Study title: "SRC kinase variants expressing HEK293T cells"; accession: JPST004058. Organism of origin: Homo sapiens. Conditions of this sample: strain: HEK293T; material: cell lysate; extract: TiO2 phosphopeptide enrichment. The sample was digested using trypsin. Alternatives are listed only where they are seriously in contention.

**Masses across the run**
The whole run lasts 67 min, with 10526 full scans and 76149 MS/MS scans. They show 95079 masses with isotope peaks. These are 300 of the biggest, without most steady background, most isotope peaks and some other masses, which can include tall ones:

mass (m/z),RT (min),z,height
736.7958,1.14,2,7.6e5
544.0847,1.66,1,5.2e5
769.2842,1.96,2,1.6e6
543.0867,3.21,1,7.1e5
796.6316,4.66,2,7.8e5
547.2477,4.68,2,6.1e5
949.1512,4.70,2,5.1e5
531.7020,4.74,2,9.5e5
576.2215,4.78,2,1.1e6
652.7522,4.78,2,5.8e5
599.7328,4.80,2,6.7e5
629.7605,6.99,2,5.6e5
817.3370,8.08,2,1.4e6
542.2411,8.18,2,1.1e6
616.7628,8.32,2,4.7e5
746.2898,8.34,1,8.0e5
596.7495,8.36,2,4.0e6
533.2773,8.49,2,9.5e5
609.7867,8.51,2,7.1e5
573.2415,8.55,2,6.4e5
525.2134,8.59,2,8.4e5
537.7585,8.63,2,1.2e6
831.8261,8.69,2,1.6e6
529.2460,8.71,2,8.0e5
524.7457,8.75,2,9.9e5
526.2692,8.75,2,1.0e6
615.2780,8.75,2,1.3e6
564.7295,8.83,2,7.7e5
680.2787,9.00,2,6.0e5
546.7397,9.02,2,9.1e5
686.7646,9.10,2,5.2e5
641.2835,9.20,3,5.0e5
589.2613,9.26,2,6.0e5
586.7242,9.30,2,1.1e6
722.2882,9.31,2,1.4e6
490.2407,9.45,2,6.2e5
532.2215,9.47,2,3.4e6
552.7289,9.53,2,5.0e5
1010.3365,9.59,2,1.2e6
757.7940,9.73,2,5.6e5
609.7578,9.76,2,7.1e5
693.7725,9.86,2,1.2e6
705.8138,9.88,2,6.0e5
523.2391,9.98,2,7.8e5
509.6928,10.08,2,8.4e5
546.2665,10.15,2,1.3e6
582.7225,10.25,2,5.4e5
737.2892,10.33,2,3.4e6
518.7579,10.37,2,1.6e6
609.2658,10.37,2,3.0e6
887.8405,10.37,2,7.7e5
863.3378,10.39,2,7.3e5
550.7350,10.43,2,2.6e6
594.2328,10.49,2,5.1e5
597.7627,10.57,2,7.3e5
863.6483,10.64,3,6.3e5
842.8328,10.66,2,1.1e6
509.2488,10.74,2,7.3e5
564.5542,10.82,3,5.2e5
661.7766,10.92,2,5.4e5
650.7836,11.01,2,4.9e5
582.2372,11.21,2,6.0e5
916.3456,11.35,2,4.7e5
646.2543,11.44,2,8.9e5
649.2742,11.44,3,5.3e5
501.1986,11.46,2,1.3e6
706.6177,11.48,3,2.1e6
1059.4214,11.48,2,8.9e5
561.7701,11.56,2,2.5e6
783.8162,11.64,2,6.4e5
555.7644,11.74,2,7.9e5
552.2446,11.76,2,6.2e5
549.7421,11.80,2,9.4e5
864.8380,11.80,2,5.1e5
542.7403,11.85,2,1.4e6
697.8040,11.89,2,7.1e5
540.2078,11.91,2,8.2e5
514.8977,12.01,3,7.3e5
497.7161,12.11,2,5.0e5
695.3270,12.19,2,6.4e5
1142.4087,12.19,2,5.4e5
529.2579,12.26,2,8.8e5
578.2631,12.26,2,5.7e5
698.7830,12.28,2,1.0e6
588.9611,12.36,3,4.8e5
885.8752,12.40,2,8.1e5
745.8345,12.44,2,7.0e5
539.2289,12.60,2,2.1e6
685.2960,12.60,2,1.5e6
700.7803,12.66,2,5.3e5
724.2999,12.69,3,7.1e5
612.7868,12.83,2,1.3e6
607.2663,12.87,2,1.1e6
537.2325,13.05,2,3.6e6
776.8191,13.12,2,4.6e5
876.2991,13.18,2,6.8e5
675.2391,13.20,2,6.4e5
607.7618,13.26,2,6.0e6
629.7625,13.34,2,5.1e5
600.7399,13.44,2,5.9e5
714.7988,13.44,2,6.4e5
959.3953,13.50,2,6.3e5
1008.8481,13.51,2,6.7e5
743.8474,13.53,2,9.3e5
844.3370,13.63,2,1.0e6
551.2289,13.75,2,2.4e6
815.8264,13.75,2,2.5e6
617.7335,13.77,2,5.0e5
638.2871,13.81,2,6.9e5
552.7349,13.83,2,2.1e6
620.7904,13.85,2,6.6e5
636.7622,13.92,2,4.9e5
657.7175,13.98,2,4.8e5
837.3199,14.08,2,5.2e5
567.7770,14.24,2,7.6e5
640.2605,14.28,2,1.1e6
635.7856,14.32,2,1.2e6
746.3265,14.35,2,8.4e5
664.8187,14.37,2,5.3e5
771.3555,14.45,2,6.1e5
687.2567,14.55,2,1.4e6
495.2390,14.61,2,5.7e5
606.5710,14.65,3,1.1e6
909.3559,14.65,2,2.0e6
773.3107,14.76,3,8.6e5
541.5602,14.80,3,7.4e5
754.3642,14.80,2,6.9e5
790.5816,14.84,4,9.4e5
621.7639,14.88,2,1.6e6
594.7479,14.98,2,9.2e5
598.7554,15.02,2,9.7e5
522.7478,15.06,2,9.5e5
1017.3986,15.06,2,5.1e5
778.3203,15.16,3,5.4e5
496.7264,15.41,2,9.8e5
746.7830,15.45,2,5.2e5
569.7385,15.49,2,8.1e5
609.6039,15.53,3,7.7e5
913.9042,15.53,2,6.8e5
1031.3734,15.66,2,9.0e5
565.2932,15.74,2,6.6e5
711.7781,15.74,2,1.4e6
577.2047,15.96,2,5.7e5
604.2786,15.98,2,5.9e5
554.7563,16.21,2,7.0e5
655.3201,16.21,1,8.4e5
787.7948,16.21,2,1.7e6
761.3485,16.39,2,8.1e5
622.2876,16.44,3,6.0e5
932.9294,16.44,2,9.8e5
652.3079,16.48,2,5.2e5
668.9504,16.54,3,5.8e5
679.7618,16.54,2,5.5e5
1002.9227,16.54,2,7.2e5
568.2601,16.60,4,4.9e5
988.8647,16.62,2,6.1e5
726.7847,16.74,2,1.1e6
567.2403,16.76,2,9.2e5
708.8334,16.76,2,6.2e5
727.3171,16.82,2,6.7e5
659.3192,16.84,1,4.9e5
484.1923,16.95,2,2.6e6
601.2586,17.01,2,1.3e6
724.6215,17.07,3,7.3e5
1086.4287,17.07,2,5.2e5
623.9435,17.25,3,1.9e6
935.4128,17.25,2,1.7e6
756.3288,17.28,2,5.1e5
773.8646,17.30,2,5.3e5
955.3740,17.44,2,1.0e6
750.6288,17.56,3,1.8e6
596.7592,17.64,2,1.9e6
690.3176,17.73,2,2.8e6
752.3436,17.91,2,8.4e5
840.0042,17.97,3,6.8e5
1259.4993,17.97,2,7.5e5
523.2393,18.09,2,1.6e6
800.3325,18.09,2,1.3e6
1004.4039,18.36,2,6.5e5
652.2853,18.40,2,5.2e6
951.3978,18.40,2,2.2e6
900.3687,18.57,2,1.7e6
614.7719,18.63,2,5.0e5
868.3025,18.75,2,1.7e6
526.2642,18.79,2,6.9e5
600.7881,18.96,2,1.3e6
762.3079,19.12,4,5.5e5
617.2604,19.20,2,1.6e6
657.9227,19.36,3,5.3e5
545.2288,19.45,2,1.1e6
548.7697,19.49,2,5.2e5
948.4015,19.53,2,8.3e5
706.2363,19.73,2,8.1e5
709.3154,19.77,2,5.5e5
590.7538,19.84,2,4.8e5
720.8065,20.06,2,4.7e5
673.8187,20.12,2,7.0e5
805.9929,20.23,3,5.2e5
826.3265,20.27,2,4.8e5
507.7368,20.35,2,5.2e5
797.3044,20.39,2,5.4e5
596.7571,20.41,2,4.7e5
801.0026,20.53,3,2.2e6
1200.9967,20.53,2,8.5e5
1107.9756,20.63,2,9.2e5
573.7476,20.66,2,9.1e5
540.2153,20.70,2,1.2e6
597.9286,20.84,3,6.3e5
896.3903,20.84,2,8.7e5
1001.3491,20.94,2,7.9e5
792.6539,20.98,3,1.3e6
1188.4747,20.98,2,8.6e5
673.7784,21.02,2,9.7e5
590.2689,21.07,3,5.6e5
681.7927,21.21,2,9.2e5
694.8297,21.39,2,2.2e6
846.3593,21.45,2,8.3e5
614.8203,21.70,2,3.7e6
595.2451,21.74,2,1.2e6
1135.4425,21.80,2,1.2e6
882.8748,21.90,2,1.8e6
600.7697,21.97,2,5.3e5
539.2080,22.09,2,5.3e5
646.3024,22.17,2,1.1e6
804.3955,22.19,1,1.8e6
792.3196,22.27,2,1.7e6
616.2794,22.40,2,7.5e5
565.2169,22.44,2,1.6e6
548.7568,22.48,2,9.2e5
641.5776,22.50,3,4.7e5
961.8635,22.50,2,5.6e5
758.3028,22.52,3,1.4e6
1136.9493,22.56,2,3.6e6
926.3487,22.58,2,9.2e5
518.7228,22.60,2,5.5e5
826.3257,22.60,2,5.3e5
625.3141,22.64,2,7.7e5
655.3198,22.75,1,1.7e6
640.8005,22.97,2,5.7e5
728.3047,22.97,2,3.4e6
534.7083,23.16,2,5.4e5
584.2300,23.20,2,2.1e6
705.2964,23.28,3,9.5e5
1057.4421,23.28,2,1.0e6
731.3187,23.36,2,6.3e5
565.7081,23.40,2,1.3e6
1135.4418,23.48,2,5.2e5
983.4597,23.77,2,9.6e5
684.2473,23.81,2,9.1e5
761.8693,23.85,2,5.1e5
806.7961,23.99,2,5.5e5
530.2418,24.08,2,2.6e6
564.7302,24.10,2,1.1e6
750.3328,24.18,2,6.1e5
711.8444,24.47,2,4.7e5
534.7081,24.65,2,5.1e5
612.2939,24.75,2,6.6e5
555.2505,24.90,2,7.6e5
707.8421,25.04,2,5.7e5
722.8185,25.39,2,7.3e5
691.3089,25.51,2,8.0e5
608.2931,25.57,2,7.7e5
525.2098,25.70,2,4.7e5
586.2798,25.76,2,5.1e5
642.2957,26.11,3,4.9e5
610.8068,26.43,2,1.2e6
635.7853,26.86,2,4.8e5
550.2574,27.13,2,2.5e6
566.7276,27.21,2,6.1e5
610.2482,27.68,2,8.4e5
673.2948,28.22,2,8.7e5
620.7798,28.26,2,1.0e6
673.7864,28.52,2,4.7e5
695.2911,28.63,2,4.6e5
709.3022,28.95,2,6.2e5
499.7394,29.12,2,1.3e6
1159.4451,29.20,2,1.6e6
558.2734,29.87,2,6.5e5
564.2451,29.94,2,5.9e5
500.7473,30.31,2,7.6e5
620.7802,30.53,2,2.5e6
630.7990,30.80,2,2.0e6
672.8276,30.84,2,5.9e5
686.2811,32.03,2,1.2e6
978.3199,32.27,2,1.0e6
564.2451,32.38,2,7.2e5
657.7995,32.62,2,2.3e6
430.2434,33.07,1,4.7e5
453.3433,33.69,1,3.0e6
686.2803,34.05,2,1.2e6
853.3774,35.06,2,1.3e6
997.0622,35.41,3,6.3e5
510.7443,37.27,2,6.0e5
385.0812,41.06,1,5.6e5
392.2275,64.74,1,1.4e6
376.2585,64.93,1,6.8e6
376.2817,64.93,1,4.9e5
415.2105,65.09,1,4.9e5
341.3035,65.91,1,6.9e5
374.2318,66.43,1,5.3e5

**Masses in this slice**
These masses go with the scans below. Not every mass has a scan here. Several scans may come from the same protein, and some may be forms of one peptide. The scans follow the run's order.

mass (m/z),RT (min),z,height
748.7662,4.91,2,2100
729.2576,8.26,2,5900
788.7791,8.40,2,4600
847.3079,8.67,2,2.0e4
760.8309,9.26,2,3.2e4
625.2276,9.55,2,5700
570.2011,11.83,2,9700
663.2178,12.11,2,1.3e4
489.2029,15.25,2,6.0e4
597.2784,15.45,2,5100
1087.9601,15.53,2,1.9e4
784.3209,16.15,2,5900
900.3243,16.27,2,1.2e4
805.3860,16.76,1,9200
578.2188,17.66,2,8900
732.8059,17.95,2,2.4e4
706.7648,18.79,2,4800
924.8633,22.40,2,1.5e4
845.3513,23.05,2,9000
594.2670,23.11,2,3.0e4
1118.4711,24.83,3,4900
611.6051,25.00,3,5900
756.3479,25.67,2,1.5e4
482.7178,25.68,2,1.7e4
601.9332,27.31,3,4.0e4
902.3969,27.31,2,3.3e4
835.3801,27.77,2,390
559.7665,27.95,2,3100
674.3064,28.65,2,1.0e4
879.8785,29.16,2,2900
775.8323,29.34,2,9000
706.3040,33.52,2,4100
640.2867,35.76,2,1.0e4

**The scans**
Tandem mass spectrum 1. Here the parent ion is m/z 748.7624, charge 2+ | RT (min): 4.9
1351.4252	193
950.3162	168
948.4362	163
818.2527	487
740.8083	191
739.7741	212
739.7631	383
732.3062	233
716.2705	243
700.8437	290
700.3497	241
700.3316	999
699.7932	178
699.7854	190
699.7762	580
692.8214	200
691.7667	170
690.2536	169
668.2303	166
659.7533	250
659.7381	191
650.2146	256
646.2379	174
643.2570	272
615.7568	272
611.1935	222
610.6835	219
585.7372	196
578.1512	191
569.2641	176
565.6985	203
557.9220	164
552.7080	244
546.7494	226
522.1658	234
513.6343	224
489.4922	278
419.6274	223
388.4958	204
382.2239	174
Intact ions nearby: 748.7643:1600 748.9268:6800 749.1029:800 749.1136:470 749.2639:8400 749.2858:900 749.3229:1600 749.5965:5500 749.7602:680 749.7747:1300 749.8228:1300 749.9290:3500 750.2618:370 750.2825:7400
Top hit: REY[Phospho]EC[Carbamidomethyl]NEC[Carbamidomethyl]EK
Conf.: 0.60
Protein: Zinc finger protein 483 (ZNF483, Q8TF39), if the peptide is right
Fragment annotation:
- b(7)-H2O++, 522.1658
- b(8)++, 611.1935
- precursor-H3PO4++, 699.7762
- precursor-H2O++, 739.7631
- b(5), 818.2527
- y(7)-H2O, 950.3162

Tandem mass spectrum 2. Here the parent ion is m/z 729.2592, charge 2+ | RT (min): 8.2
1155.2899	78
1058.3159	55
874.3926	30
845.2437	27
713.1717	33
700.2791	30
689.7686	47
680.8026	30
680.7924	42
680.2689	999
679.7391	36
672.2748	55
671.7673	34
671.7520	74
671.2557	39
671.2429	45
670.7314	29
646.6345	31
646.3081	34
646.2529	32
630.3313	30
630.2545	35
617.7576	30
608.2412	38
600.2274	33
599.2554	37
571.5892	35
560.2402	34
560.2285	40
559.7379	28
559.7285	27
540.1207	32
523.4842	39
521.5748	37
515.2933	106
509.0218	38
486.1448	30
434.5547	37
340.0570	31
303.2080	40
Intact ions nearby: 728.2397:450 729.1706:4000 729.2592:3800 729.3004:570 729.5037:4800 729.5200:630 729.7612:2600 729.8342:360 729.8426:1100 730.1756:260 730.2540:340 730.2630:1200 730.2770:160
Top hit: KS[Phospho]LSDSESDDS[Phospho]K
Conf.: 0.15
Alternative assignments: KSLS[Phospho]DSESDDS[Phospho]K [0.10]; KS[Phospho]LSDSES[Phospho]DDSK [0.05]; KSLS[Phospho]DSES[Phospho]DDSK [0.05]
These differ only in where the modification sits.
Protein: Chromobox protein homolog 3 (CBX3, Q13185), if the peptide is right
Fragment annotation under the best match:
- precursor-H3PO4++, 680.2689

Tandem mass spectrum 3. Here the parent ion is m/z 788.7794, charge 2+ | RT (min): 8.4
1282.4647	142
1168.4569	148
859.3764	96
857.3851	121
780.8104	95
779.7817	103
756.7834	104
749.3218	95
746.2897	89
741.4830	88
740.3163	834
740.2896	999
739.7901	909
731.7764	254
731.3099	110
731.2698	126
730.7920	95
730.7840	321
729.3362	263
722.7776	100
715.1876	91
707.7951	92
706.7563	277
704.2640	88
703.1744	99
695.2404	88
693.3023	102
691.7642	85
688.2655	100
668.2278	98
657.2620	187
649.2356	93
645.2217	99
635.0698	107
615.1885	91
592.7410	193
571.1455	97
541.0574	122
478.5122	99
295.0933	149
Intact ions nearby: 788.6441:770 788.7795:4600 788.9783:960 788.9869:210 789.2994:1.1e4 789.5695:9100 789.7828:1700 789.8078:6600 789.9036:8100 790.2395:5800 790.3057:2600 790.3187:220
Top hit: NAEREQES[Phospho]EEEM[Oxidation]
Conf.: 0.90
Protein: Transmembrane protein 45A (TMEM45A, Q9NWC5)
Fragment annotation:
- y(2), 295.0933
- b(10)-H3PO4++, 592.7410
- b(11)-H3PO4++, 657.2620
- precursor-H3PO4++, 739.7901
- precursor-H3PO4++ isotope, 740.2896
- precursor-CH4SO++, 756.7834
- precursor-H2O++, 779.7817
- b(7), 857.3851
- b(10), 1282.4647

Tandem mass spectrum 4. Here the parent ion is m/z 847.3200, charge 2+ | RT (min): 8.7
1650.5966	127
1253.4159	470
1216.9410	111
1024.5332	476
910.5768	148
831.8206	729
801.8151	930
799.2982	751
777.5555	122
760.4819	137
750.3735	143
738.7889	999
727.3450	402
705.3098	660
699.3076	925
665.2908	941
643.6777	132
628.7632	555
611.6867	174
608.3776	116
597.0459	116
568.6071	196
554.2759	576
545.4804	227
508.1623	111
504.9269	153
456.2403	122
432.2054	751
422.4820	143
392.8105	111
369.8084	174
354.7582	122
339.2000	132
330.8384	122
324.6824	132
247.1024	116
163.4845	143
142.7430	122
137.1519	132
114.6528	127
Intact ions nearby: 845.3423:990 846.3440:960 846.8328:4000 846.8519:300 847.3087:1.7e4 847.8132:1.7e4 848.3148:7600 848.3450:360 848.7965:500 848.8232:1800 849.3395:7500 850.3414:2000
Top hit: C[Carbamidomethyl]FKNC[Carbamidomethyl]Y[Phospho]GENHQR selected as M+1
Conf.: 0.15
Alternative assignments: C[Carbamidomethyl]FKN[Deamidated]C[Carbamidomethyl]Y[Phospho]GENHQR [0.15]
A deamidated peptide is hard to tell from a heavier isotope of the unmodified one.
Protein: NEDD8 ultimate buster 1 (NUB1, Q9Y5A7), if the peptide is right
Fragment annotation under the best match:
- y(4), 554.2759
- b(9), 1253.4159

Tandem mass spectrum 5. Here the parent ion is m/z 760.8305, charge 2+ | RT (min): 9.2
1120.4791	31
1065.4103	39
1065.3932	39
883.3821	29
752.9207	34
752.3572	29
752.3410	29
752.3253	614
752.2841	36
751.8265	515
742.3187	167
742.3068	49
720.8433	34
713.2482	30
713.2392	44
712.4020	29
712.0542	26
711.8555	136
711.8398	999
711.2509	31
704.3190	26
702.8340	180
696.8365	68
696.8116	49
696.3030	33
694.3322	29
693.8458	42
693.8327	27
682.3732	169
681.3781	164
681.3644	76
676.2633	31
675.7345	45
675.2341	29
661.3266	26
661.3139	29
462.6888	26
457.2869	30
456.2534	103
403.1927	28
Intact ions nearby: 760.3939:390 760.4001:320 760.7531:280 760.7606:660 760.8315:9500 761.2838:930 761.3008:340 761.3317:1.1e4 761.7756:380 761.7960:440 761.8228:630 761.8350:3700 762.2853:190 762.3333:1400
Top hit: ERDGQSS[Phospho]PQPSPR
Conf.: 0.65
Alternative assignments: ERDGQS[Phospho]SPQPSPR [0.20]
These differ only in where the modification sits.
Protein: F-actin-uncapping protein LRRC16A (CARMIL1, Q5VZK9)
Fragment annotation under the best match:
- y(4), 456.2534
- y(6), 681.3644
- y(12)++, 696.3030
- precursor-H3PO4++, 711.8398
- b(7)-H3PO4, 742.3068
- b(9), 1065.3932
- y(10), 1120.4791

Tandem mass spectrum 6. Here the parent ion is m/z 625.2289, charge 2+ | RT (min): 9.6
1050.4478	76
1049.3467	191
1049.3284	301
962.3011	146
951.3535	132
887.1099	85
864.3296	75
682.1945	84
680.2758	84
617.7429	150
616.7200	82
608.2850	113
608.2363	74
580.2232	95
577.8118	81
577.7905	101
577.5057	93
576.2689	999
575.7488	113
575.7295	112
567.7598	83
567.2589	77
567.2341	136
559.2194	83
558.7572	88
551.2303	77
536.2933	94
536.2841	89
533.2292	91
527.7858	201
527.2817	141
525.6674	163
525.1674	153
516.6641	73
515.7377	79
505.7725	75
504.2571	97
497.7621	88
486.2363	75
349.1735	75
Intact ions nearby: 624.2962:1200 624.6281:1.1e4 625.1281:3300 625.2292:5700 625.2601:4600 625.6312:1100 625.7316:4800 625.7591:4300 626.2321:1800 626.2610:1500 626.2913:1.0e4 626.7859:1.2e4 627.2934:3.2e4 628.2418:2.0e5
Top hit: SLSDS[Phospho]ESDDSK
Conf.: 0.90
Protein: Chromobox protein homolog 3 (CBX3, Q13185)
Fragment annotation:
- y(3), 349.1735
- y(9)-NH3++, 516.6641
- y(9)++, 525.1674
- y(9)++ isotope, 525.6674
- y(5)-H2O, 533.2292
- y(5), 551.2303
- precursor-NH3++, 616.7200
- y(6), 680.2758
- y(8)-H3PO4, 864.3296
- y(9)-H3PO4, 951.3535
- y(8), 962.3011
- y(9), 1049.3284

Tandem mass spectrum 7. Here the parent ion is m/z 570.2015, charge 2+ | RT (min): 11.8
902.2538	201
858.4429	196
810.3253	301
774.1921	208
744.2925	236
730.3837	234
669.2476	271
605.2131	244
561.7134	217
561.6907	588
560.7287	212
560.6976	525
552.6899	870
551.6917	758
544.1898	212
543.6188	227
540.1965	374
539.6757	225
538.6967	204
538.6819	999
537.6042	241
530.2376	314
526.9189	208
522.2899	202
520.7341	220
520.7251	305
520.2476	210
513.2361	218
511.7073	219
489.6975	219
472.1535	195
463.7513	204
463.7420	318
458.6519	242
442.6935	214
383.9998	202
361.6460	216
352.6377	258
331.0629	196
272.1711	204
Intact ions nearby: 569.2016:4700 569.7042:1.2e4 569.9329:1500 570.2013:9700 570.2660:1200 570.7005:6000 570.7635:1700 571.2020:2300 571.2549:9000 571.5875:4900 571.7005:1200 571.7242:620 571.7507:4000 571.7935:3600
Top hit: SY[Phospho]GC[Carbamidomethyl]VEC[Carbamidomethyl]GK
Conf.: 0.50
Alternative assignments: S[Phospho]YGC[Carbamidomethyl]VEC[Carbamidomethyl]GK [0.10]
These differ only in where the modification sits.
Protein: Zinc finger and SCAN domain-containing protein 25 (ZSCAN25, Q6NSZ9), if the peptide is right
Fragment annotation under the best match:
- b(2), 331.0629
- precursor-NH3++, 561.6907

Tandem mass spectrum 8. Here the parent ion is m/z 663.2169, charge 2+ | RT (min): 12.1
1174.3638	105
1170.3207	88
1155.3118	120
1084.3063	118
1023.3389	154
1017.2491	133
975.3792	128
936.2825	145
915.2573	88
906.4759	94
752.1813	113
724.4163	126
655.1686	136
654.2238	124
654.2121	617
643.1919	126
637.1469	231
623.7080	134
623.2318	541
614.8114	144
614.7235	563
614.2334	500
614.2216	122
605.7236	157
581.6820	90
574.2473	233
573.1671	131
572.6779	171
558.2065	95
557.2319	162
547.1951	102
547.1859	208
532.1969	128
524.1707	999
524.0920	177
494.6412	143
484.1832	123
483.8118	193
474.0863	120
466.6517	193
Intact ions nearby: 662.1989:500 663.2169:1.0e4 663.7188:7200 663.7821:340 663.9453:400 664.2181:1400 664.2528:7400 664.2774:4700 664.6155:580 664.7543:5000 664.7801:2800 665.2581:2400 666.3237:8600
Top hit: YDDY[Phospho]DRY[Phospho]R
Conf.: 0.95
Protein: Serine/arginine-rich splicing factor 10 (SRSF10, O75494)
Fragment annotation:
- y(5)++, 466.6517
- internal DDY[Phospho], 474.0863
- y(6)++, 524.1707
- y(3)-NH3, 557.2319
- y(7)-H2O++, 572.6779
- y(7)-NH3++, 573.1671
- y(3), 574.2473
- y(7)++, 581.6820
- precursor-H3PO4++, 614.2216
- b(4), 637.1469
- precursor-H2O++, 654.2121
- b(5), 752.1813

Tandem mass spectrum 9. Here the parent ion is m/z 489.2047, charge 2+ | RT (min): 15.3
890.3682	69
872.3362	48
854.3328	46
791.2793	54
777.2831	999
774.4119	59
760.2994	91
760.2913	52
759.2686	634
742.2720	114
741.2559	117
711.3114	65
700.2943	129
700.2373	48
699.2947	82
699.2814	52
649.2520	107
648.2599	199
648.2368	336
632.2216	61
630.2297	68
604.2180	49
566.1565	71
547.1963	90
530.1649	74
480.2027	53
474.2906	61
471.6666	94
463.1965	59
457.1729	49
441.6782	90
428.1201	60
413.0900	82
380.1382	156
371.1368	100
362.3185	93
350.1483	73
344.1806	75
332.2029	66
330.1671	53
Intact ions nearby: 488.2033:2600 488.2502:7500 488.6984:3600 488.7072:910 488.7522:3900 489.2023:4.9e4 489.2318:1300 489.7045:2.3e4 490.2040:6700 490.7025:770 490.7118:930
Top hit: SLETY[Phospho]ER
Conf.: 0.98
Protein: Vacuolar protein sorting-associated protein 72 homolog (VPS72, Q15906)
Fragment annotation:
- b(3), 330.1671
- internal LET, 344.1806
- y(5)-H2O++, 380.1382
- precursor-H2O++, 480.2027
- y(3)-NH3, 530.1649
- y(3), 547.1963
- y(4)-H2O, 630.2297
- y(4), 648.2368
- y(5)-H2O, 759.2686
- y(5), 777.2831
- y(6), 890.3682

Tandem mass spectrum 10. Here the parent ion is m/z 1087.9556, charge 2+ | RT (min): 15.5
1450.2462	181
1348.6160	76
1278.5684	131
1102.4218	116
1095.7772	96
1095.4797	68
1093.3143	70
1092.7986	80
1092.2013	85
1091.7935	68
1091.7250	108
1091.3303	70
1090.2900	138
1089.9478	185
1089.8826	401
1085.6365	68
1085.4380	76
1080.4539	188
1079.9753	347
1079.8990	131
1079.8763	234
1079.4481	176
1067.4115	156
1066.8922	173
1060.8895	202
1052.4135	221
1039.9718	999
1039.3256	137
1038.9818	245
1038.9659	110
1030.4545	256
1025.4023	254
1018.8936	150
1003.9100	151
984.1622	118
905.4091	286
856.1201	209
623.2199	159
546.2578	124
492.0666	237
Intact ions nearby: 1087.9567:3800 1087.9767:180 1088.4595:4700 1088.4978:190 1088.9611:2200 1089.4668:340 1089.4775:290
Top hit: YSDEQLNSGRQS[Phospho]PSQNER
Conf.: 0.55
Alternative assignments: YSDEQLNSGRQSPS[Phospho]QNER [0.30]
These differ only in where the modification sits.
Protein: Adenomatous polyposis coli protein (APC, P25054)
Fragment annotation under the best match:
- y(4), 546.2578
- b(5), 623.2199
- y(15)++, 905.4091
- y(8), 1025.4023
- precursor-H3PO4++, 1038.9659
- precursor-NH3++, 1079.4481
- b(11), 1278.5684

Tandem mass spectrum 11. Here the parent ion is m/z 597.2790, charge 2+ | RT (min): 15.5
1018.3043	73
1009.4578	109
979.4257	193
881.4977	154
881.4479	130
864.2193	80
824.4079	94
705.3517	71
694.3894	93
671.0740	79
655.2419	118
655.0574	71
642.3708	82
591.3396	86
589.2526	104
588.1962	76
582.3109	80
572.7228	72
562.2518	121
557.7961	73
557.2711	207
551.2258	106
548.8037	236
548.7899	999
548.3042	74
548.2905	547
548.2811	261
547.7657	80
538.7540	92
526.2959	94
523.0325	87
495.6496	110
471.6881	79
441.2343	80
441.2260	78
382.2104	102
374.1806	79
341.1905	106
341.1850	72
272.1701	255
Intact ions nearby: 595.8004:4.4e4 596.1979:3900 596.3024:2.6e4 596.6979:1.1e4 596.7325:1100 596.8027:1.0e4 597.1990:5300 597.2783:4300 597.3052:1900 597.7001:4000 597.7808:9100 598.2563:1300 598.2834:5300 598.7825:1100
Top hit: PSRPGYPS[Phospho]PR
Conf.: 0.35
Protein: Focal adhesion kinase 1 (PTK2, Q05397), if the peptide is right
Fragment annotation:
- y(2), 272.1701
- b(3), 341.1905
- precursor-H3PO4++, 548.2905
- b(8)-H3PO4, 824.4079
- y(8), 1009.4578

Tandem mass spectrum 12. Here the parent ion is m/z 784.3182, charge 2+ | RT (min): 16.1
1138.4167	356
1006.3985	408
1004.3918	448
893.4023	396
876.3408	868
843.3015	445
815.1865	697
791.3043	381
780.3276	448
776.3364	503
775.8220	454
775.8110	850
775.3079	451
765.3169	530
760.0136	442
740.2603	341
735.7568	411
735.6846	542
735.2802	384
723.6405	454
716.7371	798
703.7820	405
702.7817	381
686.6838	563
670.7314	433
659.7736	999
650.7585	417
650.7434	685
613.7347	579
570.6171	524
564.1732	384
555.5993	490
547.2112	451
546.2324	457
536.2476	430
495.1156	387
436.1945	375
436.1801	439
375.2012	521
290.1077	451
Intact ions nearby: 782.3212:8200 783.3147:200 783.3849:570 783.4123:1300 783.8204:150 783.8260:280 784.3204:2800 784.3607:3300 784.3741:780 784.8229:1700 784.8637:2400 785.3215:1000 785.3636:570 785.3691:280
Top hit: not identified

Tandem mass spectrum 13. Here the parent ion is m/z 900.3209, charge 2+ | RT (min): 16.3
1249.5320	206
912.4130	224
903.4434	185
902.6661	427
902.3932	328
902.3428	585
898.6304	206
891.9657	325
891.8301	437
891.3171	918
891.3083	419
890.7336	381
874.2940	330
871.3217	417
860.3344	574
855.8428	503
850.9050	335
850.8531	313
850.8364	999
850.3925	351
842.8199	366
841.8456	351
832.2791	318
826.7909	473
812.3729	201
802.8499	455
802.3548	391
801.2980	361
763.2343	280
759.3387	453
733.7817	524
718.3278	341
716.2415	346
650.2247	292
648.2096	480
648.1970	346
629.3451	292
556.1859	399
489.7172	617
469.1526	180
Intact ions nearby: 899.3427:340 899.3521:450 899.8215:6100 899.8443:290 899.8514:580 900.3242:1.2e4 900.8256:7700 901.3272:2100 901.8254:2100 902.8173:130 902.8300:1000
Top hit: NVYSS[Phospho]SRYDDY[Phospho]DR
Conf.: 0.15
Alternative assignments: NVYSSS[Phospho]RYDDY[Phospho]DR [0.15]; NVYS[Phospho]SSRYDDY[Phospho]DR [0.10]; NVYSSSRY[Phospho]DDY[Phospho]DR [0.10]
These differ only in where the modification sits.
Protein: Serine/arginine-rich splicing factor 10 (SRSF10, O75494), if the peptide is right
Fragment annotation under the best match:
- y(4), 648.1970
- y(5), 763.2343
- precursor-H2O++, 891.3171

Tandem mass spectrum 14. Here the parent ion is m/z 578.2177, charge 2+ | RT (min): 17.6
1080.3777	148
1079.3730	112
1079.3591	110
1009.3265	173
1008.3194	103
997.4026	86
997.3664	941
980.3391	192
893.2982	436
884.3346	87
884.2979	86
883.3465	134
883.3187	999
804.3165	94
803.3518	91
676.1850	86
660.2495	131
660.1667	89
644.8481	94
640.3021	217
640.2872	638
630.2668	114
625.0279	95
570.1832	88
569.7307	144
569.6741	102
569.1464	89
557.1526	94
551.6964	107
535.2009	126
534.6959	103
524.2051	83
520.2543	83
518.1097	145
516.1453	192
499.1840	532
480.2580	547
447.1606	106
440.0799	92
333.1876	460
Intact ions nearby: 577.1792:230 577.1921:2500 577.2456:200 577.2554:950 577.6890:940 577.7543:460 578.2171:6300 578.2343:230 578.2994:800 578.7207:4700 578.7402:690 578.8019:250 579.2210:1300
Top hit: SANY[Phospho]C[Carbamidomethyl]FASR
Conf.: 0.99
Protein: Poly [ADP-ribose] polymerase 2 (PARP2, Q9UGN5)
Fragment annotation:
- y(3), 333.1876
- y(4), 480.2580
- y(7)++, 499.1840
- b(4), 516.1453
- internal NY[Phospho]C[Carbamidomethyl], 518.1097
- y(8)++, 534.6959
- y(8)++ isotope, 535.2009
- y(5), 640.2872
- b(5), 676.1850
- y(6), 883.3187
- y(7)-NH3, 980.3391
- y(7), 997.3664

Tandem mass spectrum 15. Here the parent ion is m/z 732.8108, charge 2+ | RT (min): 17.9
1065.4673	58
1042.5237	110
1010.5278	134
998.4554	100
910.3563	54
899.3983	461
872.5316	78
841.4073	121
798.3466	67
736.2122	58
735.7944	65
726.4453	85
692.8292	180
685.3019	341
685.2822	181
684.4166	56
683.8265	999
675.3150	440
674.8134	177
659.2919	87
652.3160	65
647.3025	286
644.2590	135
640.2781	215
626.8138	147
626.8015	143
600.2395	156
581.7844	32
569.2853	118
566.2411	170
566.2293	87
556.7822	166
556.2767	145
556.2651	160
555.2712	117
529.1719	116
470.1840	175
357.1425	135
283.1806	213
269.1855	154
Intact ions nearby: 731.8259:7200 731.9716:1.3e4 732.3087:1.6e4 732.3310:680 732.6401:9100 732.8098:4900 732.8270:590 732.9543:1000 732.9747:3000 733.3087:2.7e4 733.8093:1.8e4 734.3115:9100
Top hit: DAS[Phospho]LVTNEDHQR
Conf.: 0.90
Protein: Centromere protein F (CENPF, P49454)
Fragment annotation:
- y(4), 555.2712
- y(9)++, 556.2767
- y(9)++ isotope, 556.7822
- b(5), 566.2293
- b(6)-H3PO4, 569.2853
- precursor-H3PO4++, 683.8265
- y(6), 798.3466
- y(7), 899.3983
- b(8), 910.3563
- y(8), 998.4554

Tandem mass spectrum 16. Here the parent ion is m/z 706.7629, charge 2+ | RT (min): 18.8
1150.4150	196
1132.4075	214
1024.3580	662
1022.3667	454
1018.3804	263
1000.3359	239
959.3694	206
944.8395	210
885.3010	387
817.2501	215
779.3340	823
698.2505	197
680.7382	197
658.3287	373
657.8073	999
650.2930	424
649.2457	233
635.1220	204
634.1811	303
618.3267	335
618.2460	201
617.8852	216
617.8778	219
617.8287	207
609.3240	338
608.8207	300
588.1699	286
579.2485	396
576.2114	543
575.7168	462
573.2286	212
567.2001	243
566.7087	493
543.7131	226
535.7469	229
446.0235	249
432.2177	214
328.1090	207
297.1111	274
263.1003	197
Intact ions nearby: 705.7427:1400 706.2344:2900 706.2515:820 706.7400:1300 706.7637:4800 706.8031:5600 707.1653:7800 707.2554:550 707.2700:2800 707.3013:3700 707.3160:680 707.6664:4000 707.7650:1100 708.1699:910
Top hit: DFQY[Phospho]EAM[Oxidation]QER
Conf.: 0.99
Protein: Tuftelin-interacting protein 11 (TFIP11, Q9UBB9)
Fragment annotation:
- b(2), 263.1003
- y(3), 432.2177
- y(8)-CH4SO++, 543.7131
- y(8)-H2O++, 566.7087
- y(8)-NH3++, 567.2001
- y(8)++, 575.7168
- y(4), 579.2485
- b(4), 634.1811
- y(9)++, 649.2457
- y(5), 650.2930
- precursor-NH3++, 698.2505
- y(6), 779.3340
- b(6)-NH3, 817.2501
- y(7), 1022.3667
- y(8)-H2O, 1132.4075
- y(8), 1150.4150

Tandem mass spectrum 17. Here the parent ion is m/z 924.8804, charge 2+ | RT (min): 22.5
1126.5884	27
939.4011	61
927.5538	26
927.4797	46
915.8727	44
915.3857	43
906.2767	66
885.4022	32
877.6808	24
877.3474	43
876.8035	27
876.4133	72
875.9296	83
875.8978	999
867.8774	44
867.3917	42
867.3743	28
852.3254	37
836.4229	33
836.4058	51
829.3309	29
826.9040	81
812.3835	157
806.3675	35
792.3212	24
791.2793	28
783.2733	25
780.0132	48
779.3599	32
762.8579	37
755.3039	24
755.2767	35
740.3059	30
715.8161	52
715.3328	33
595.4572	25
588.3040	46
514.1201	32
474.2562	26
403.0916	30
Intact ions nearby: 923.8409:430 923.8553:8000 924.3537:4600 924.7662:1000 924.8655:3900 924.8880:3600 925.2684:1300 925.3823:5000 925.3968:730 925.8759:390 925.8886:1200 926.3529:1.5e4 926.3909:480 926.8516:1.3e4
Top hit: AS[Phospho]GNY[Phospho]ATVISHNPETK
Conf.: 0.45
Alternative assignments: ASGNY[Phospho]AT[Phospho]VISHNPETK [0.15]
These differ only in where the modification sits.
Protein: Large ribosomal subunit protein uL2 (RPL8, P62917), if the peptide is right
Fragment annotation under the best match:
- y(4), 474.2562
- y(5), 588.3040
- y(7), 812.3835
- precursor-H3PO4++, 875.8978
- b(8)-H2O, 906.2767
- precursor-H2O++, 915.8727
- b(9)-H3PO4, 939.4011

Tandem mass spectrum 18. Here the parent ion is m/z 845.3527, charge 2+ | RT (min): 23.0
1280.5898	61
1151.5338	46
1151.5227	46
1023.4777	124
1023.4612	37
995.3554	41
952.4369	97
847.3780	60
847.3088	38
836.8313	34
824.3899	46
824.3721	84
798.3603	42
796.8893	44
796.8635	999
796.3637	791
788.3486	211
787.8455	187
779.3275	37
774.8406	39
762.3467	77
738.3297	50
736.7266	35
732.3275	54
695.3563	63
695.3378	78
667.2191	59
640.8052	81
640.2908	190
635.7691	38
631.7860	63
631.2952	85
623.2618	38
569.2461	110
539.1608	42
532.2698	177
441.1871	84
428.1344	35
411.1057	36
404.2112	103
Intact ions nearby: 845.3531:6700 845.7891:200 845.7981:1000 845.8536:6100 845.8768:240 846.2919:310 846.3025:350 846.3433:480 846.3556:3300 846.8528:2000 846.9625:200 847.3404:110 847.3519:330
Top hit: S[Phospho]WGQQAQEYQEQK
Conf.: 0.99
Protein: F-actin-uncapping protein LRRC16A (CARMIL1, Q5VZK9)
Fragment annotation:
- y(3), 404.2112
- b(3), 411.1057
- b(4)-H3PO4, 441.1871
- y(4), 532.2698
- b(4), 539.1608
- b(5)-H3PO4, 569.2461
- y(10)-H2O++, 631.2952
- y(10)-NH3++, 631.7860
- y(10)++, 640.2908
- b(5), 667.2191
- y(5), 695.3378
- precursor-H3PO4++, 796.3637
- precursor-H3PO4++ isotope, 796.8635
- y(6), 824.3721
- precursor-NH3++, 836.8313
- y(7), 952.4369
- b(8), 995.3554
- y(8), 1023.4777
- y(9), 1151.5338

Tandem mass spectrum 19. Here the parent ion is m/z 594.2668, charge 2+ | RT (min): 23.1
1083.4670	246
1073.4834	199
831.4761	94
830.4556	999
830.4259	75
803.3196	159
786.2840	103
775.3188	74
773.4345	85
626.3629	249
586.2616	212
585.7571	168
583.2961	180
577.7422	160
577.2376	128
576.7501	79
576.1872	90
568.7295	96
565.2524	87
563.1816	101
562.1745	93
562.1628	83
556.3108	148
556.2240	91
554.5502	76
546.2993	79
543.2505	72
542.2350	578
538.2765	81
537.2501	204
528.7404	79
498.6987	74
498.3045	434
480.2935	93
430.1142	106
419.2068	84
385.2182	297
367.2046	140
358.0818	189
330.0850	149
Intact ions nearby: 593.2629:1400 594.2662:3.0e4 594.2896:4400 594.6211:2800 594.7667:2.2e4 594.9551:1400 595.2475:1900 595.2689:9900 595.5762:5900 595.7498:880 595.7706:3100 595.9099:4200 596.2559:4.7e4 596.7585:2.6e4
Top hit: NY[Phospho]GFQIHTK
Conf.: 0.99
Protein: Myosin phosphatase Rho-interacting protein (MPRIP, Q6WCQ1) (or a close relative)
Fragment annotation:
- a(2), 330.0850
- b(2), 358.0818
- y(3)-H2O, 367.2046
- y(3), 385.2182
- y(4)-H2O, 480.2935
- y(4), 498.3045
- y(8)-NH3++, 528.7404
- y(8)++, 537.2501
- b(4), 562.1745
- internal Y[Phospho]GFQ, 576.1872
- precursor-NH3++, 585.7571
- precursor-NH3++ isotope, 586.2616
- y(5), 626.3629
- y(6), 773.4345
- a(6), 775.3188
- b(6)-NH3, 786.2840
- b(6), 803.3196
- y(7), 830.4556
- y(8), 1073.4834

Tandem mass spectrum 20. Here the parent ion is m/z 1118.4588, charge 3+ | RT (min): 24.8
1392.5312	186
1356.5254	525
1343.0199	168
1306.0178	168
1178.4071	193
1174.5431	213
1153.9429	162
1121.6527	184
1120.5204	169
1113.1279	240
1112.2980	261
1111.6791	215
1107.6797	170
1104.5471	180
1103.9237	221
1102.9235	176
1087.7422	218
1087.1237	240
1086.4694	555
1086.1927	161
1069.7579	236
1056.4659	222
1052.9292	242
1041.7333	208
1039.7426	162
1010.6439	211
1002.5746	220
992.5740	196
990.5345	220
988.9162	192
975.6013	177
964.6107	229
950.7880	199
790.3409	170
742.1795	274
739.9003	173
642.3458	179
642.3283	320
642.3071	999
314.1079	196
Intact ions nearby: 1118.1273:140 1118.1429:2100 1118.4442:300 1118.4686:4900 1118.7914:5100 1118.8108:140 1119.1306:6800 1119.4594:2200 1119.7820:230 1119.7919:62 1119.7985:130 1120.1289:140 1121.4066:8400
Top hit: ITETGAVKPTGEC[Carbamidomethyl]SGEQS[Phospho]PDTNY[Phospho]EPPGEDK
Conf.: 0.25
Alternative assignments: ITETGAVKPTGEC[Carbamidomethyl]SGEQS[Phospho]PDT[Phospho]NYEPPGEDK [0.10]; ITETGAVKPTGEC[Carbamidomethyl]SGEQSPDT[Phospho]NY[Phospho]EPPGEDK [0.05]
These differ only in where the modification sits.
Protein: Centromere protein F (CENPF, P49454), if the peptide is right
Fragment annotation under the best match:
- y(6), 642.3071
- y(20)++, 1178.4071
- b(24)++, 1356.5254

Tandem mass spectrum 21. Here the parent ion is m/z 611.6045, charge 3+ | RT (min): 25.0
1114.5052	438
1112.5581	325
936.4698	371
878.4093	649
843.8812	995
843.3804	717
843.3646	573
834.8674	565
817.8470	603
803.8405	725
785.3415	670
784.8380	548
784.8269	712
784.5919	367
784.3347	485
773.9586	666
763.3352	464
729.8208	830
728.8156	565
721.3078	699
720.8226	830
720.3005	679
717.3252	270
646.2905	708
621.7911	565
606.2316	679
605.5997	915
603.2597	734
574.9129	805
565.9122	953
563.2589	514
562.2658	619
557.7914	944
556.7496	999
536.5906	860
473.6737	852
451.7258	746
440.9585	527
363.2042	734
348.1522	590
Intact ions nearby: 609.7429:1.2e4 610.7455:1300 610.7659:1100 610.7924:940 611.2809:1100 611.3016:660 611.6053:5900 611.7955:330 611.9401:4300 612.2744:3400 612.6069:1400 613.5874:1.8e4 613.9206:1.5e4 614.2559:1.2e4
Top hit: FTQDTQPHY[Phospho]IYSPR
Conf.: 0.25
Alternative assignments: FTQDTQPHYIY[Phospho]SPR [0.25]; FTQDTQPHYIYS[Phospho]PR [0.10]
These differ only in where the modification sits.
Protein: Cytoplasmic dynein 1 heavy chain 1 (DYNC1H1, Q14204), if the peptide is right
Fragment annotation under the best match:
- y(8)++, 556.7496
- precursor-H2O+++, 605.5997
- y(11)-NH3++, 720.3005
- b(6), 721.3078
- y(11)++, 728.8156
- y(12)-NH3++, 784.3347
- y(12)-NH3++ isotope, 784.8380
- y(12)-NH3++ 2nd isotope, 785.3415
- y(13)-NH3++, 834.8674
- y(13)++, 843.3646

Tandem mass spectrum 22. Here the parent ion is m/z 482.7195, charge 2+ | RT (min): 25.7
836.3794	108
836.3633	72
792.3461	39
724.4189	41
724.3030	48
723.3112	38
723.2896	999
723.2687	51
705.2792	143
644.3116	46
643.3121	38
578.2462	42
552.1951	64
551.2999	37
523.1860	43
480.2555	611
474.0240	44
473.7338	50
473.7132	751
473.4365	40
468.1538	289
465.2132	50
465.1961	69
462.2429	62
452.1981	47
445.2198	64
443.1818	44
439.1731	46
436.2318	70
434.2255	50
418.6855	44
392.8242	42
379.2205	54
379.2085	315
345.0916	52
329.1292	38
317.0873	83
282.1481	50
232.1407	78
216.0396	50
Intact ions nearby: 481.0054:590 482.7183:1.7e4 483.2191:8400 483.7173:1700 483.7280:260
Top hit: QLY[Phospho]TFGR
Conf.: 0.99
Protein: Tuftelin-interacting protein 11 (TFIP11, Q9UBB9)
Fragment annotation:
- immonium Y(ph), 216.0396
- y(2), 232.1407
- y(3), 379.2085
- y(6)++, 418.6855
- y(4)-H2O, 462.2429
- b(3)-NH3, 468.1538
- precursor-H2O++, 473.7132
- y(4), 480.2555
- y(5)-H2O, 705.2792
- y(5), 723.2896
- y(6), 836.3633

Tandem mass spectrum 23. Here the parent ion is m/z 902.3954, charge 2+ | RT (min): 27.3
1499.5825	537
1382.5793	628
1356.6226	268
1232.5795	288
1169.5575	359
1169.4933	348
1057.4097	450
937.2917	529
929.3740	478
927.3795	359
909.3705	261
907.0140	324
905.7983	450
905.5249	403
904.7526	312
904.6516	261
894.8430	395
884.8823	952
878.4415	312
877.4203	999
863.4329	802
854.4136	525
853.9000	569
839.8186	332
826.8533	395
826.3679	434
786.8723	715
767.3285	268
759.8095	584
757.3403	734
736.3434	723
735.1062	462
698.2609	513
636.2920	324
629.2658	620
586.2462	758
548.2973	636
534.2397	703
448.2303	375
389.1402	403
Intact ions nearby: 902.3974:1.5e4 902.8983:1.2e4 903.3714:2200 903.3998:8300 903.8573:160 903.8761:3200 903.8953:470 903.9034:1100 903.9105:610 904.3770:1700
Top hit: YQVGVHY[Phospho]ELTEEEK
Conf.: 0.90
Protein: Cytoplasmic dynein 1 heavy chain 1 (DYNC1H1, Q14204)
Fragment annotation:
- y(4), 534.2397
- y(9)++, 629.2658
- y(7), 877.4203
- b(7)-H2O, 909.3705
- b(7), 927.3795
- b(9), 1169.4933
- b(11)-NH3, 1382.5793

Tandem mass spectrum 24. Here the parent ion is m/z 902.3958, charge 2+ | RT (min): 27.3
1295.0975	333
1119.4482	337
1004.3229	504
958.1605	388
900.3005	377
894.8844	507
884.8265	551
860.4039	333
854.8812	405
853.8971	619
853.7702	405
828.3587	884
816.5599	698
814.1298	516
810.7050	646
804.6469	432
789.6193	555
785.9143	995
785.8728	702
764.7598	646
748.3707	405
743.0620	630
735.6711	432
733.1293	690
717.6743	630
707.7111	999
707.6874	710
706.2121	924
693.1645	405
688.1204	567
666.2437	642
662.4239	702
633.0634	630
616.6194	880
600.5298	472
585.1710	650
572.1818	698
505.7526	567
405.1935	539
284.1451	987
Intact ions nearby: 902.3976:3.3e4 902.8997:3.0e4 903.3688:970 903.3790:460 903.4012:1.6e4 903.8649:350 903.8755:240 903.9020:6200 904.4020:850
Top hit: YQVGVHY[Phospho]ELTEEEK
Conf.: 0.60
Protein: Cytoplasmic dynein 1 heavy chain 1 (DYNC1H1, Q14204), if the peptide is right
Fragment annotation:
- y(3), 405.1935
- y(6), 748.3707
- y(7)-NH3, 860.4039

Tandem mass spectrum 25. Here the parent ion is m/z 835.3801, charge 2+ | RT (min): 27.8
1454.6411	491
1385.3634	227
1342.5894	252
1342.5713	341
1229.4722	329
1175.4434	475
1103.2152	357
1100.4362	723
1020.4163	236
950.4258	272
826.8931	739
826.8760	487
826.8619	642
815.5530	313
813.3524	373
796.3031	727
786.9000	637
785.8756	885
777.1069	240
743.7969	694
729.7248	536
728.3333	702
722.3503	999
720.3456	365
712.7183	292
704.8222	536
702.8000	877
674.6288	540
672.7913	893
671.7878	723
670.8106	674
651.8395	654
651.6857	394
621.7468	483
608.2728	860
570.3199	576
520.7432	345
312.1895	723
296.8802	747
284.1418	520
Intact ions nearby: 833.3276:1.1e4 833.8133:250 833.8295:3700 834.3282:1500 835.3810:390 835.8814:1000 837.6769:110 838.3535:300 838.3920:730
Top hit: NTLIQY[Phospho]HSIEEDK
Conf.: 0.90
Protein: StAR-related lipid transfer protein 4 (STARD4, Q96DR4)
Fragment annotation:
- b(5), 570.3199
- b(11)++, 704.8222
- y(6), 720.3456
- b(6), 813.3524
- precursor-NH3++, 826.8619
- b(7), 950.4258
- b(8)-NH3, 1020.4163
- y(8), 1100.4362
- y(11), 1454.6411

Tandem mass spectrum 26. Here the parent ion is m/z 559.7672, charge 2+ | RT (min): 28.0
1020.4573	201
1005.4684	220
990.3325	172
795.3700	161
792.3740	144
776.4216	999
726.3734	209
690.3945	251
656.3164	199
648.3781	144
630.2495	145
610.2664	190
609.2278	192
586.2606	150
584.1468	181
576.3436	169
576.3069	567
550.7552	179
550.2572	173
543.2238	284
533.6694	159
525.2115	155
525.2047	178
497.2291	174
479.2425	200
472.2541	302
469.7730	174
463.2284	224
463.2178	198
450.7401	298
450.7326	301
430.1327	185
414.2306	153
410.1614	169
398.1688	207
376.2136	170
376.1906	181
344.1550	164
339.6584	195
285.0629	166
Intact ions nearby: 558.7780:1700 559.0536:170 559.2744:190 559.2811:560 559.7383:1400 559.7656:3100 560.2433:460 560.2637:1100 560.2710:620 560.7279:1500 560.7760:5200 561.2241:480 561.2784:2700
Top hit: VY[Phospho]SLLSSNR
Conf.: 0.99
Protein: Kelch-like protein 22 (KLHL22, Q53GT1)
Fragment annotation:
- y(3), 376.1906
- b(3), 430.1327
- y(4), 463.2284
- b(4)-H2O, 525.2115
- b(4), 543.2238
- precursor-H2O++, 550.7552
- y(5), 576.3069
- b(5), 656.3164
- y(7), 776.4216

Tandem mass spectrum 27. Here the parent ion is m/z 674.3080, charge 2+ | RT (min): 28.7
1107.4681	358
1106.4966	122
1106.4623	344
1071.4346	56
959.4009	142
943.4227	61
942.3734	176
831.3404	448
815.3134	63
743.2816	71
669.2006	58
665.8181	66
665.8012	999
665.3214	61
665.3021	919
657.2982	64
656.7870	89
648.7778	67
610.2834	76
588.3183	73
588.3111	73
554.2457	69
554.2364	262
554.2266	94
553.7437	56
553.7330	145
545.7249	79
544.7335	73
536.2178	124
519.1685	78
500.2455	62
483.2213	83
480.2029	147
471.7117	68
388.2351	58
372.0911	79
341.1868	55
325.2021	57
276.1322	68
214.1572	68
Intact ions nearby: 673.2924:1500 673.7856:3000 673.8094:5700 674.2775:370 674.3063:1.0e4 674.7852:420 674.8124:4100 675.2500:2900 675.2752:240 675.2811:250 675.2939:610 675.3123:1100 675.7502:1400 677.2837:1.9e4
Top hit: QLFQY[Phospho]QEGVR
Conf.: 0.99
Protein: Pre-mRNA cleavage complex 2 protein Pcf11 (PCF11, O94913)
Fragment annotation:
- a(2), 214.1572
- internal FQ, 276.1322
- y(7)++, 480.2029
- b(4)-NH3, 500.2455
- internal FQY[Phospho], 519.1685
- y(8)-H2O++, 544.7335
- y(8)++, 553.7330
- y(5), 588.3111
- y(9)++, 610.2834
- precursor-H2O++, 665.3021
- precursor-NH3++, 665.8012
- b(5)-NH3, 743.2816
- y(6), 831.3404
- y(7)-NH3, 942.3734
- y(7), 959.4009
- y(8), 1106.4623
- y(8) isotope, 1107.4681

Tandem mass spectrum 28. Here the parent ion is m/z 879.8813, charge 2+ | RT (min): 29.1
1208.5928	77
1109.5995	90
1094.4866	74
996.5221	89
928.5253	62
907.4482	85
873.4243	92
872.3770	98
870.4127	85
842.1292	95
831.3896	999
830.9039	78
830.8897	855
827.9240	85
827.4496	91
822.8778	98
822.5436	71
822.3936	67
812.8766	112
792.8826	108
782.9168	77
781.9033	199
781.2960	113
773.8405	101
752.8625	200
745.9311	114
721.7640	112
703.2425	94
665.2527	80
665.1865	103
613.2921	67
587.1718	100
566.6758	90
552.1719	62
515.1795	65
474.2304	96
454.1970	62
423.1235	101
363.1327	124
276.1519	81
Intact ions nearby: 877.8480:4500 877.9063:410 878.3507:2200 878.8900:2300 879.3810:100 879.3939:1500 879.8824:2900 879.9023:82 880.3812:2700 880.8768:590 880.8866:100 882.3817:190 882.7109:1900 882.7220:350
Top hit: SS[Phospho]PAELSSSS[Phospho]QHLLR
Conf.: 0.35
Alternative assignments: SS[Phospho]PAELSSS[Phospho]SQHLLR [0.20]; SS[Phospho]PAELSS[Phospho]SSQHLLR [0.10]; S[Phospho]SPAELSSSS[Phospho]QHLLR [0.05]
These differ only in where the modification sits.
Protein: GRB2-associated-binding protein 2 (GAB2, Q9UQC2), if the peptide is right
Fragment annotation under the best match:
- b(4), 423.1235
- b(5)-H3PO4, 454.1970
- b(5), 552.1719
- b(6), 665.2527
- y(13)++, 752.8625
- precursor-H3PO4++, 830.8897
- precursor-H3PO4++ isotope, 831.3896
- y(9)-H3PO4, 996.5221
- y(9), 1094.4866
- y(10)-H3PO4, 1109.5995

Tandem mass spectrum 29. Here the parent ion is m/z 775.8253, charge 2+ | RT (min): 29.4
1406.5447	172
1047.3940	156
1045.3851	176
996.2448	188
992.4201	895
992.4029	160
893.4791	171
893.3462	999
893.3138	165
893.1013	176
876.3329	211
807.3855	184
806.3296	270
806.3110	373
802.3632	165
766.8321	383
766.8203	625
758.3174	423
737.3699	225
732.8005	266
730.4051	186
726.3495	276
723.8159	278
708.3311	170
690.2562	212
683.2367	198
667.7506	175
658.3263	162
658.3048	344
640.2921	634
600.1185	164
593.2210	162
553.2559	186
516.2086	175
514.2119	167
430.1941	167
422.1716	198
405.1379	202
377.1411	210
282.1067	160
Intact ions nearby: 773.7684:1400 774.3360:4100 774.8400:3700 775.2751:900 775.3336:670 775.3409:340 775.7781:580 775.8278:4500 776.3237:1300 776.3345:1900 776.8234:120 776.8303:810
Top hit: SPDSATVSGY[Phospho]DIMK
Conf.: 0.90
Protein: Myosin phosphatase Rho-interacting protein (MPRIP, Q6WCQ1)
Fragment annotation:
- b(3)-H2O, 282.1067
- b(7)-H2O, 640.2921
- b(7), 658.3048
- precursor-H2O++, 766.8203
- b(9), 802.3632
- y(6), 806.3110
- y(7)-NH3, 876.3329
- y(7), 893.3462
- y(8), 992.4201
- b(10), 1045.3851

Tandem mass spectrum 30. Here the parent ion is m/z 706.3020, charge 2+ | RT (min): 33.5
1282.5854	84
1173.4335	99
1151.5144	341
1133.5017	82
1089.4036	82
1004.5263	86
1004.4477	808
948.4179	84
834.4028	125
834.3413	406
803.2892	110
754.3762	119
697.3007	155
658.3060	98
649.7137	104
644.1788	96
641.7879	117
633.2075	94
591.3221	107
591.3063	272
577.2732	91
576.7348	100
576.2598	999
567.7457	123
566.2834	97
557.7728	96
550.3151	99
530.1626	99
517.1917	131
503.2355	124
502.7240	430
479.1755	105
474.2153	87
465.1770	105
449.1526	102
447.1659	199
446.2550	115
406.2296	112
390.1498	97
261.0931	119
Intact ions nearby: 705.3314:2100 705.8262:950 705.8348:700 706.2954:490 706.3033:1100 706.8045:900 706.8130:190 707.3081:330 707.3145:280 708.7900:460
Top hit: EMFGLY[Phospho]GQTTGK
Conf.: 0.99
Protein: Small COPII coat GTPase SAR1B (SAR1B, Q9Y6B6)
Fragment annotation:
- b(2), 261.0931
- b(3)-H2O, 390.1498
- y(4), 406.2296
- b(4)-H2O, 447.1659
- b(4), 465.1770
- y(8)++, 474.2153
- y(9)++, 502.7240
- internal Y[Phospho]GQT, 530.1626
- y(10)-NH3++, 567.7457
- y(10)++, 576.2598
- y(6), 591.3063
- y(11)++, 641.7879
- precursor-H2O++, 697.3007
- b(6)-H2O, 803.2892
- y(7), 834.3413
- y(9), 1004.4477
- b(9)-H2O, 1089.4036
- y(10)-H2O, 1133.5017
- y(10), 1151.5144

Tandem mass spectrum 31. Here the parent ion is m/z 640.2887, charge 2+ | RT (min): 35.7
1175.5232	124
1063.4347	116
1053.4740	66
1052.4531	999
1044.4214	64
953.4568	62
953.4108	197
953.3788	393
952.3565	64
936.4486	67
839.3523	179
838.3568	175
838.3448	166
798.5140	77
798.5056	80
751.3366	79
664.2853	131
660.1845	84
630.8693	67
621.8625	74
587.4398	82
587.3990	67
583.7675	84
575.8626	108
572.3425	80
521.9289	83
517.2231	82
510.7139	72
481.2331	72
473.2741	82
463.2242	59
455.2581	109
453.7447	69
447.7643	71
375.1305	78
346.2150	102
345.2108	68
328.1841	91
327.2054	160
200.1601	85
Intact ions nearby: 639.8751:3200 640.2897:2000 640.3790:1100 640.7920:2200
Top hit: NLVDSSVY[Phospho]FR
Conf.: 0.90
Protein: BLOC-1-related complex subunit 8 (BORCS8, Q96FH0)
Fragment annotation:
- b(3), 327.2054
- y(4), 664.2853
- y(6), 838.3448
- y(6) isotope, 839.3523
- y(7), 953.3788
- y(8), 1052.4531

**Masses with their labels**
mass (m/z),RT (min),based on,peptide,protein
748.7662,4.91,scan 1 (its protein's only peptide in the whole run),REY[Phospho]EC[Carbamidomethyl]NEC[Carbamidomethyl]EK (uncertain),"ZNF483, if the peptide is right (rests on one peptide)"
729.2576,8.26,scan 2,KS[Phospho]LSDSESDDS[Phospho]K (only a guess),"CBX3, if the peptide is right"
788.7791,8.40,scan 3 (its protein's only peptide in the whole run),NAEREQES[Phospho]EEEM[Oxidation],TMEM45A (rests on one peptide)
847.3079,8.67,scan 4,C[Carbamidomethyl]FKNC[Carbamidomethyl]Y[Phospho]GENHQR selected as M+1 (only a guess),"NUB1, if the peptide is right"
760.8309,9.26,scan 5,ERDGQSS[Phospho]PQPSPR (site uncertain),CARMIL1
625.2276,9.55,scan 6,SLSDS[Phospho]ESDDSK,CBX3
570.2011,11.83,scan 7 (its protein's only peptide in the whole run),SY[Phospho]GC[Carbamidomethyl]VEC[Carbamidomethyl]GK (uncertain),"ZSCAN25, if the peptide is right (rests on one peptide)"
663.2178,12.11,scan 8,YDDY[Phospho]DRY[Phospho]R,SRSF10
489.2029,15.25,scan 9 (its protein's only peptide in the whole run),SLETY[Phospho]ER,VPS72 (rests on one peptide)
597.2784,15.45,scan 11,PSRPGYPS[Phospho]PR (only a guess),"PTK2, if the peptide is right"
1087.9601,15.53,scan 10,YSDEQLNSGRQS[Phospho]PSQNER (site uncertain),APC
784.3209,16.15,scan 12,unknown,-
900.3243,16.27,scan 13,NVYSS[Phospho]SRYDDY[Phospho]DR (only a guess),"SRSF10, if the peptide is right"
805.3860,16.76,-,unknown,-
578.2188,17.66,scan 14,SANY[Phospho]C[Carbamidomethyl]FASR,PARP2
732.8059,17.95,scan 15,DAS[Phospho]LVTNEDHQR,CENPF
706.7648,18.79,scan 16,DFQY[Phospho]EAM[Oxidation]QER,TFIP11
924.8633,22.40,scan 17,AS[Phospho]GNY[Phospho]ATVISHNPETK (only a guess),"RPL8, if the peptide is right"
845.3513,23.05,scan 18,S[Phospho]WGQQAQEYQEQK,CARMIL1
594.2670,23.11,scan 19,NY[Phospho]GFQIHTK,MPRIP (or a close relative)
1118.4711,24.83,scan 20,ITETGAVKPTGEC[Carbamidomethyl]SGEQS[Phospho]PDTNY[Phospho]EPPGEDK (only a guess),"CENPF, if the peptide is right"
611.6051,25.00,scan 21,FTQDTQPHY[Phospho]IYSPR (only a guess),"DYNC1H1, if the peptide is right"
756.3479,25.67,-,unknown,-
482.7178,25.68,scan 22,QLY[Phospho]TFGR,TFIP11
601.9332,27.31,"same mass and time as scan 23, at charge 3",YQVGVHY[Phospho]ELTEEEK,DYNC1H1
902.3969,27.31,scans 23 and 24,YQVGVHY[Phospho]ELTEEEK,DYNC1H1
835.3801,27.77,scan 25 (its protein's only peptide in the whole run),NTLIQY[Phospho]HSIEEDK,STARD4 (rests on one peptide)
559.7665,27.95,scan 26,VY[Phospho]SLLSSNR,KLHL22
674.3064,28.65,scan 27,QLFQY[Phospho]QEGVR,PCF11
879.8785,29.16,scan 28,SS[Phospho]PAELSSSS[Phospho]QHLLR (only a guess),"GAB2, if the peptide is right"
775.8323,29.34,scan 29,SPDSATVSGY[Phospho]DIMK,MPRIP
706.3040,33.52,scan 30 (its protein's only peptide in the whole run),EMFGLY[Phospho]GQTTGK,SAR1B (rests on one peptide)
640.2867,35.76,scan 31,NLVDSSVY[Phospho]FR,BORCS8

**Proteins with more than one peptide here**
- Scans 5 and 18: 2 peptides of F-actin-uncapping protein LRRC16A (CARMIL1, Q5VZK9). These scans cover residues 1309-1321 and 1331-1343 of its 1371 residues.
- Scans 16 and 22: 2 peptides of Tuftelin-interacting protein 11 (TFIP11, Q9UBB9). These scans cover residues 742-751 and 800-806 of its 837 residues.
- Scans 19 and 29: 2 peptides of Myosin phosphatase Rho-interacting protein (MPRIP, Q6WCQ1). These scans cover residues 449-457 and 977-990 of its 1025 residues. 1 of the peptides could also come from a close relative.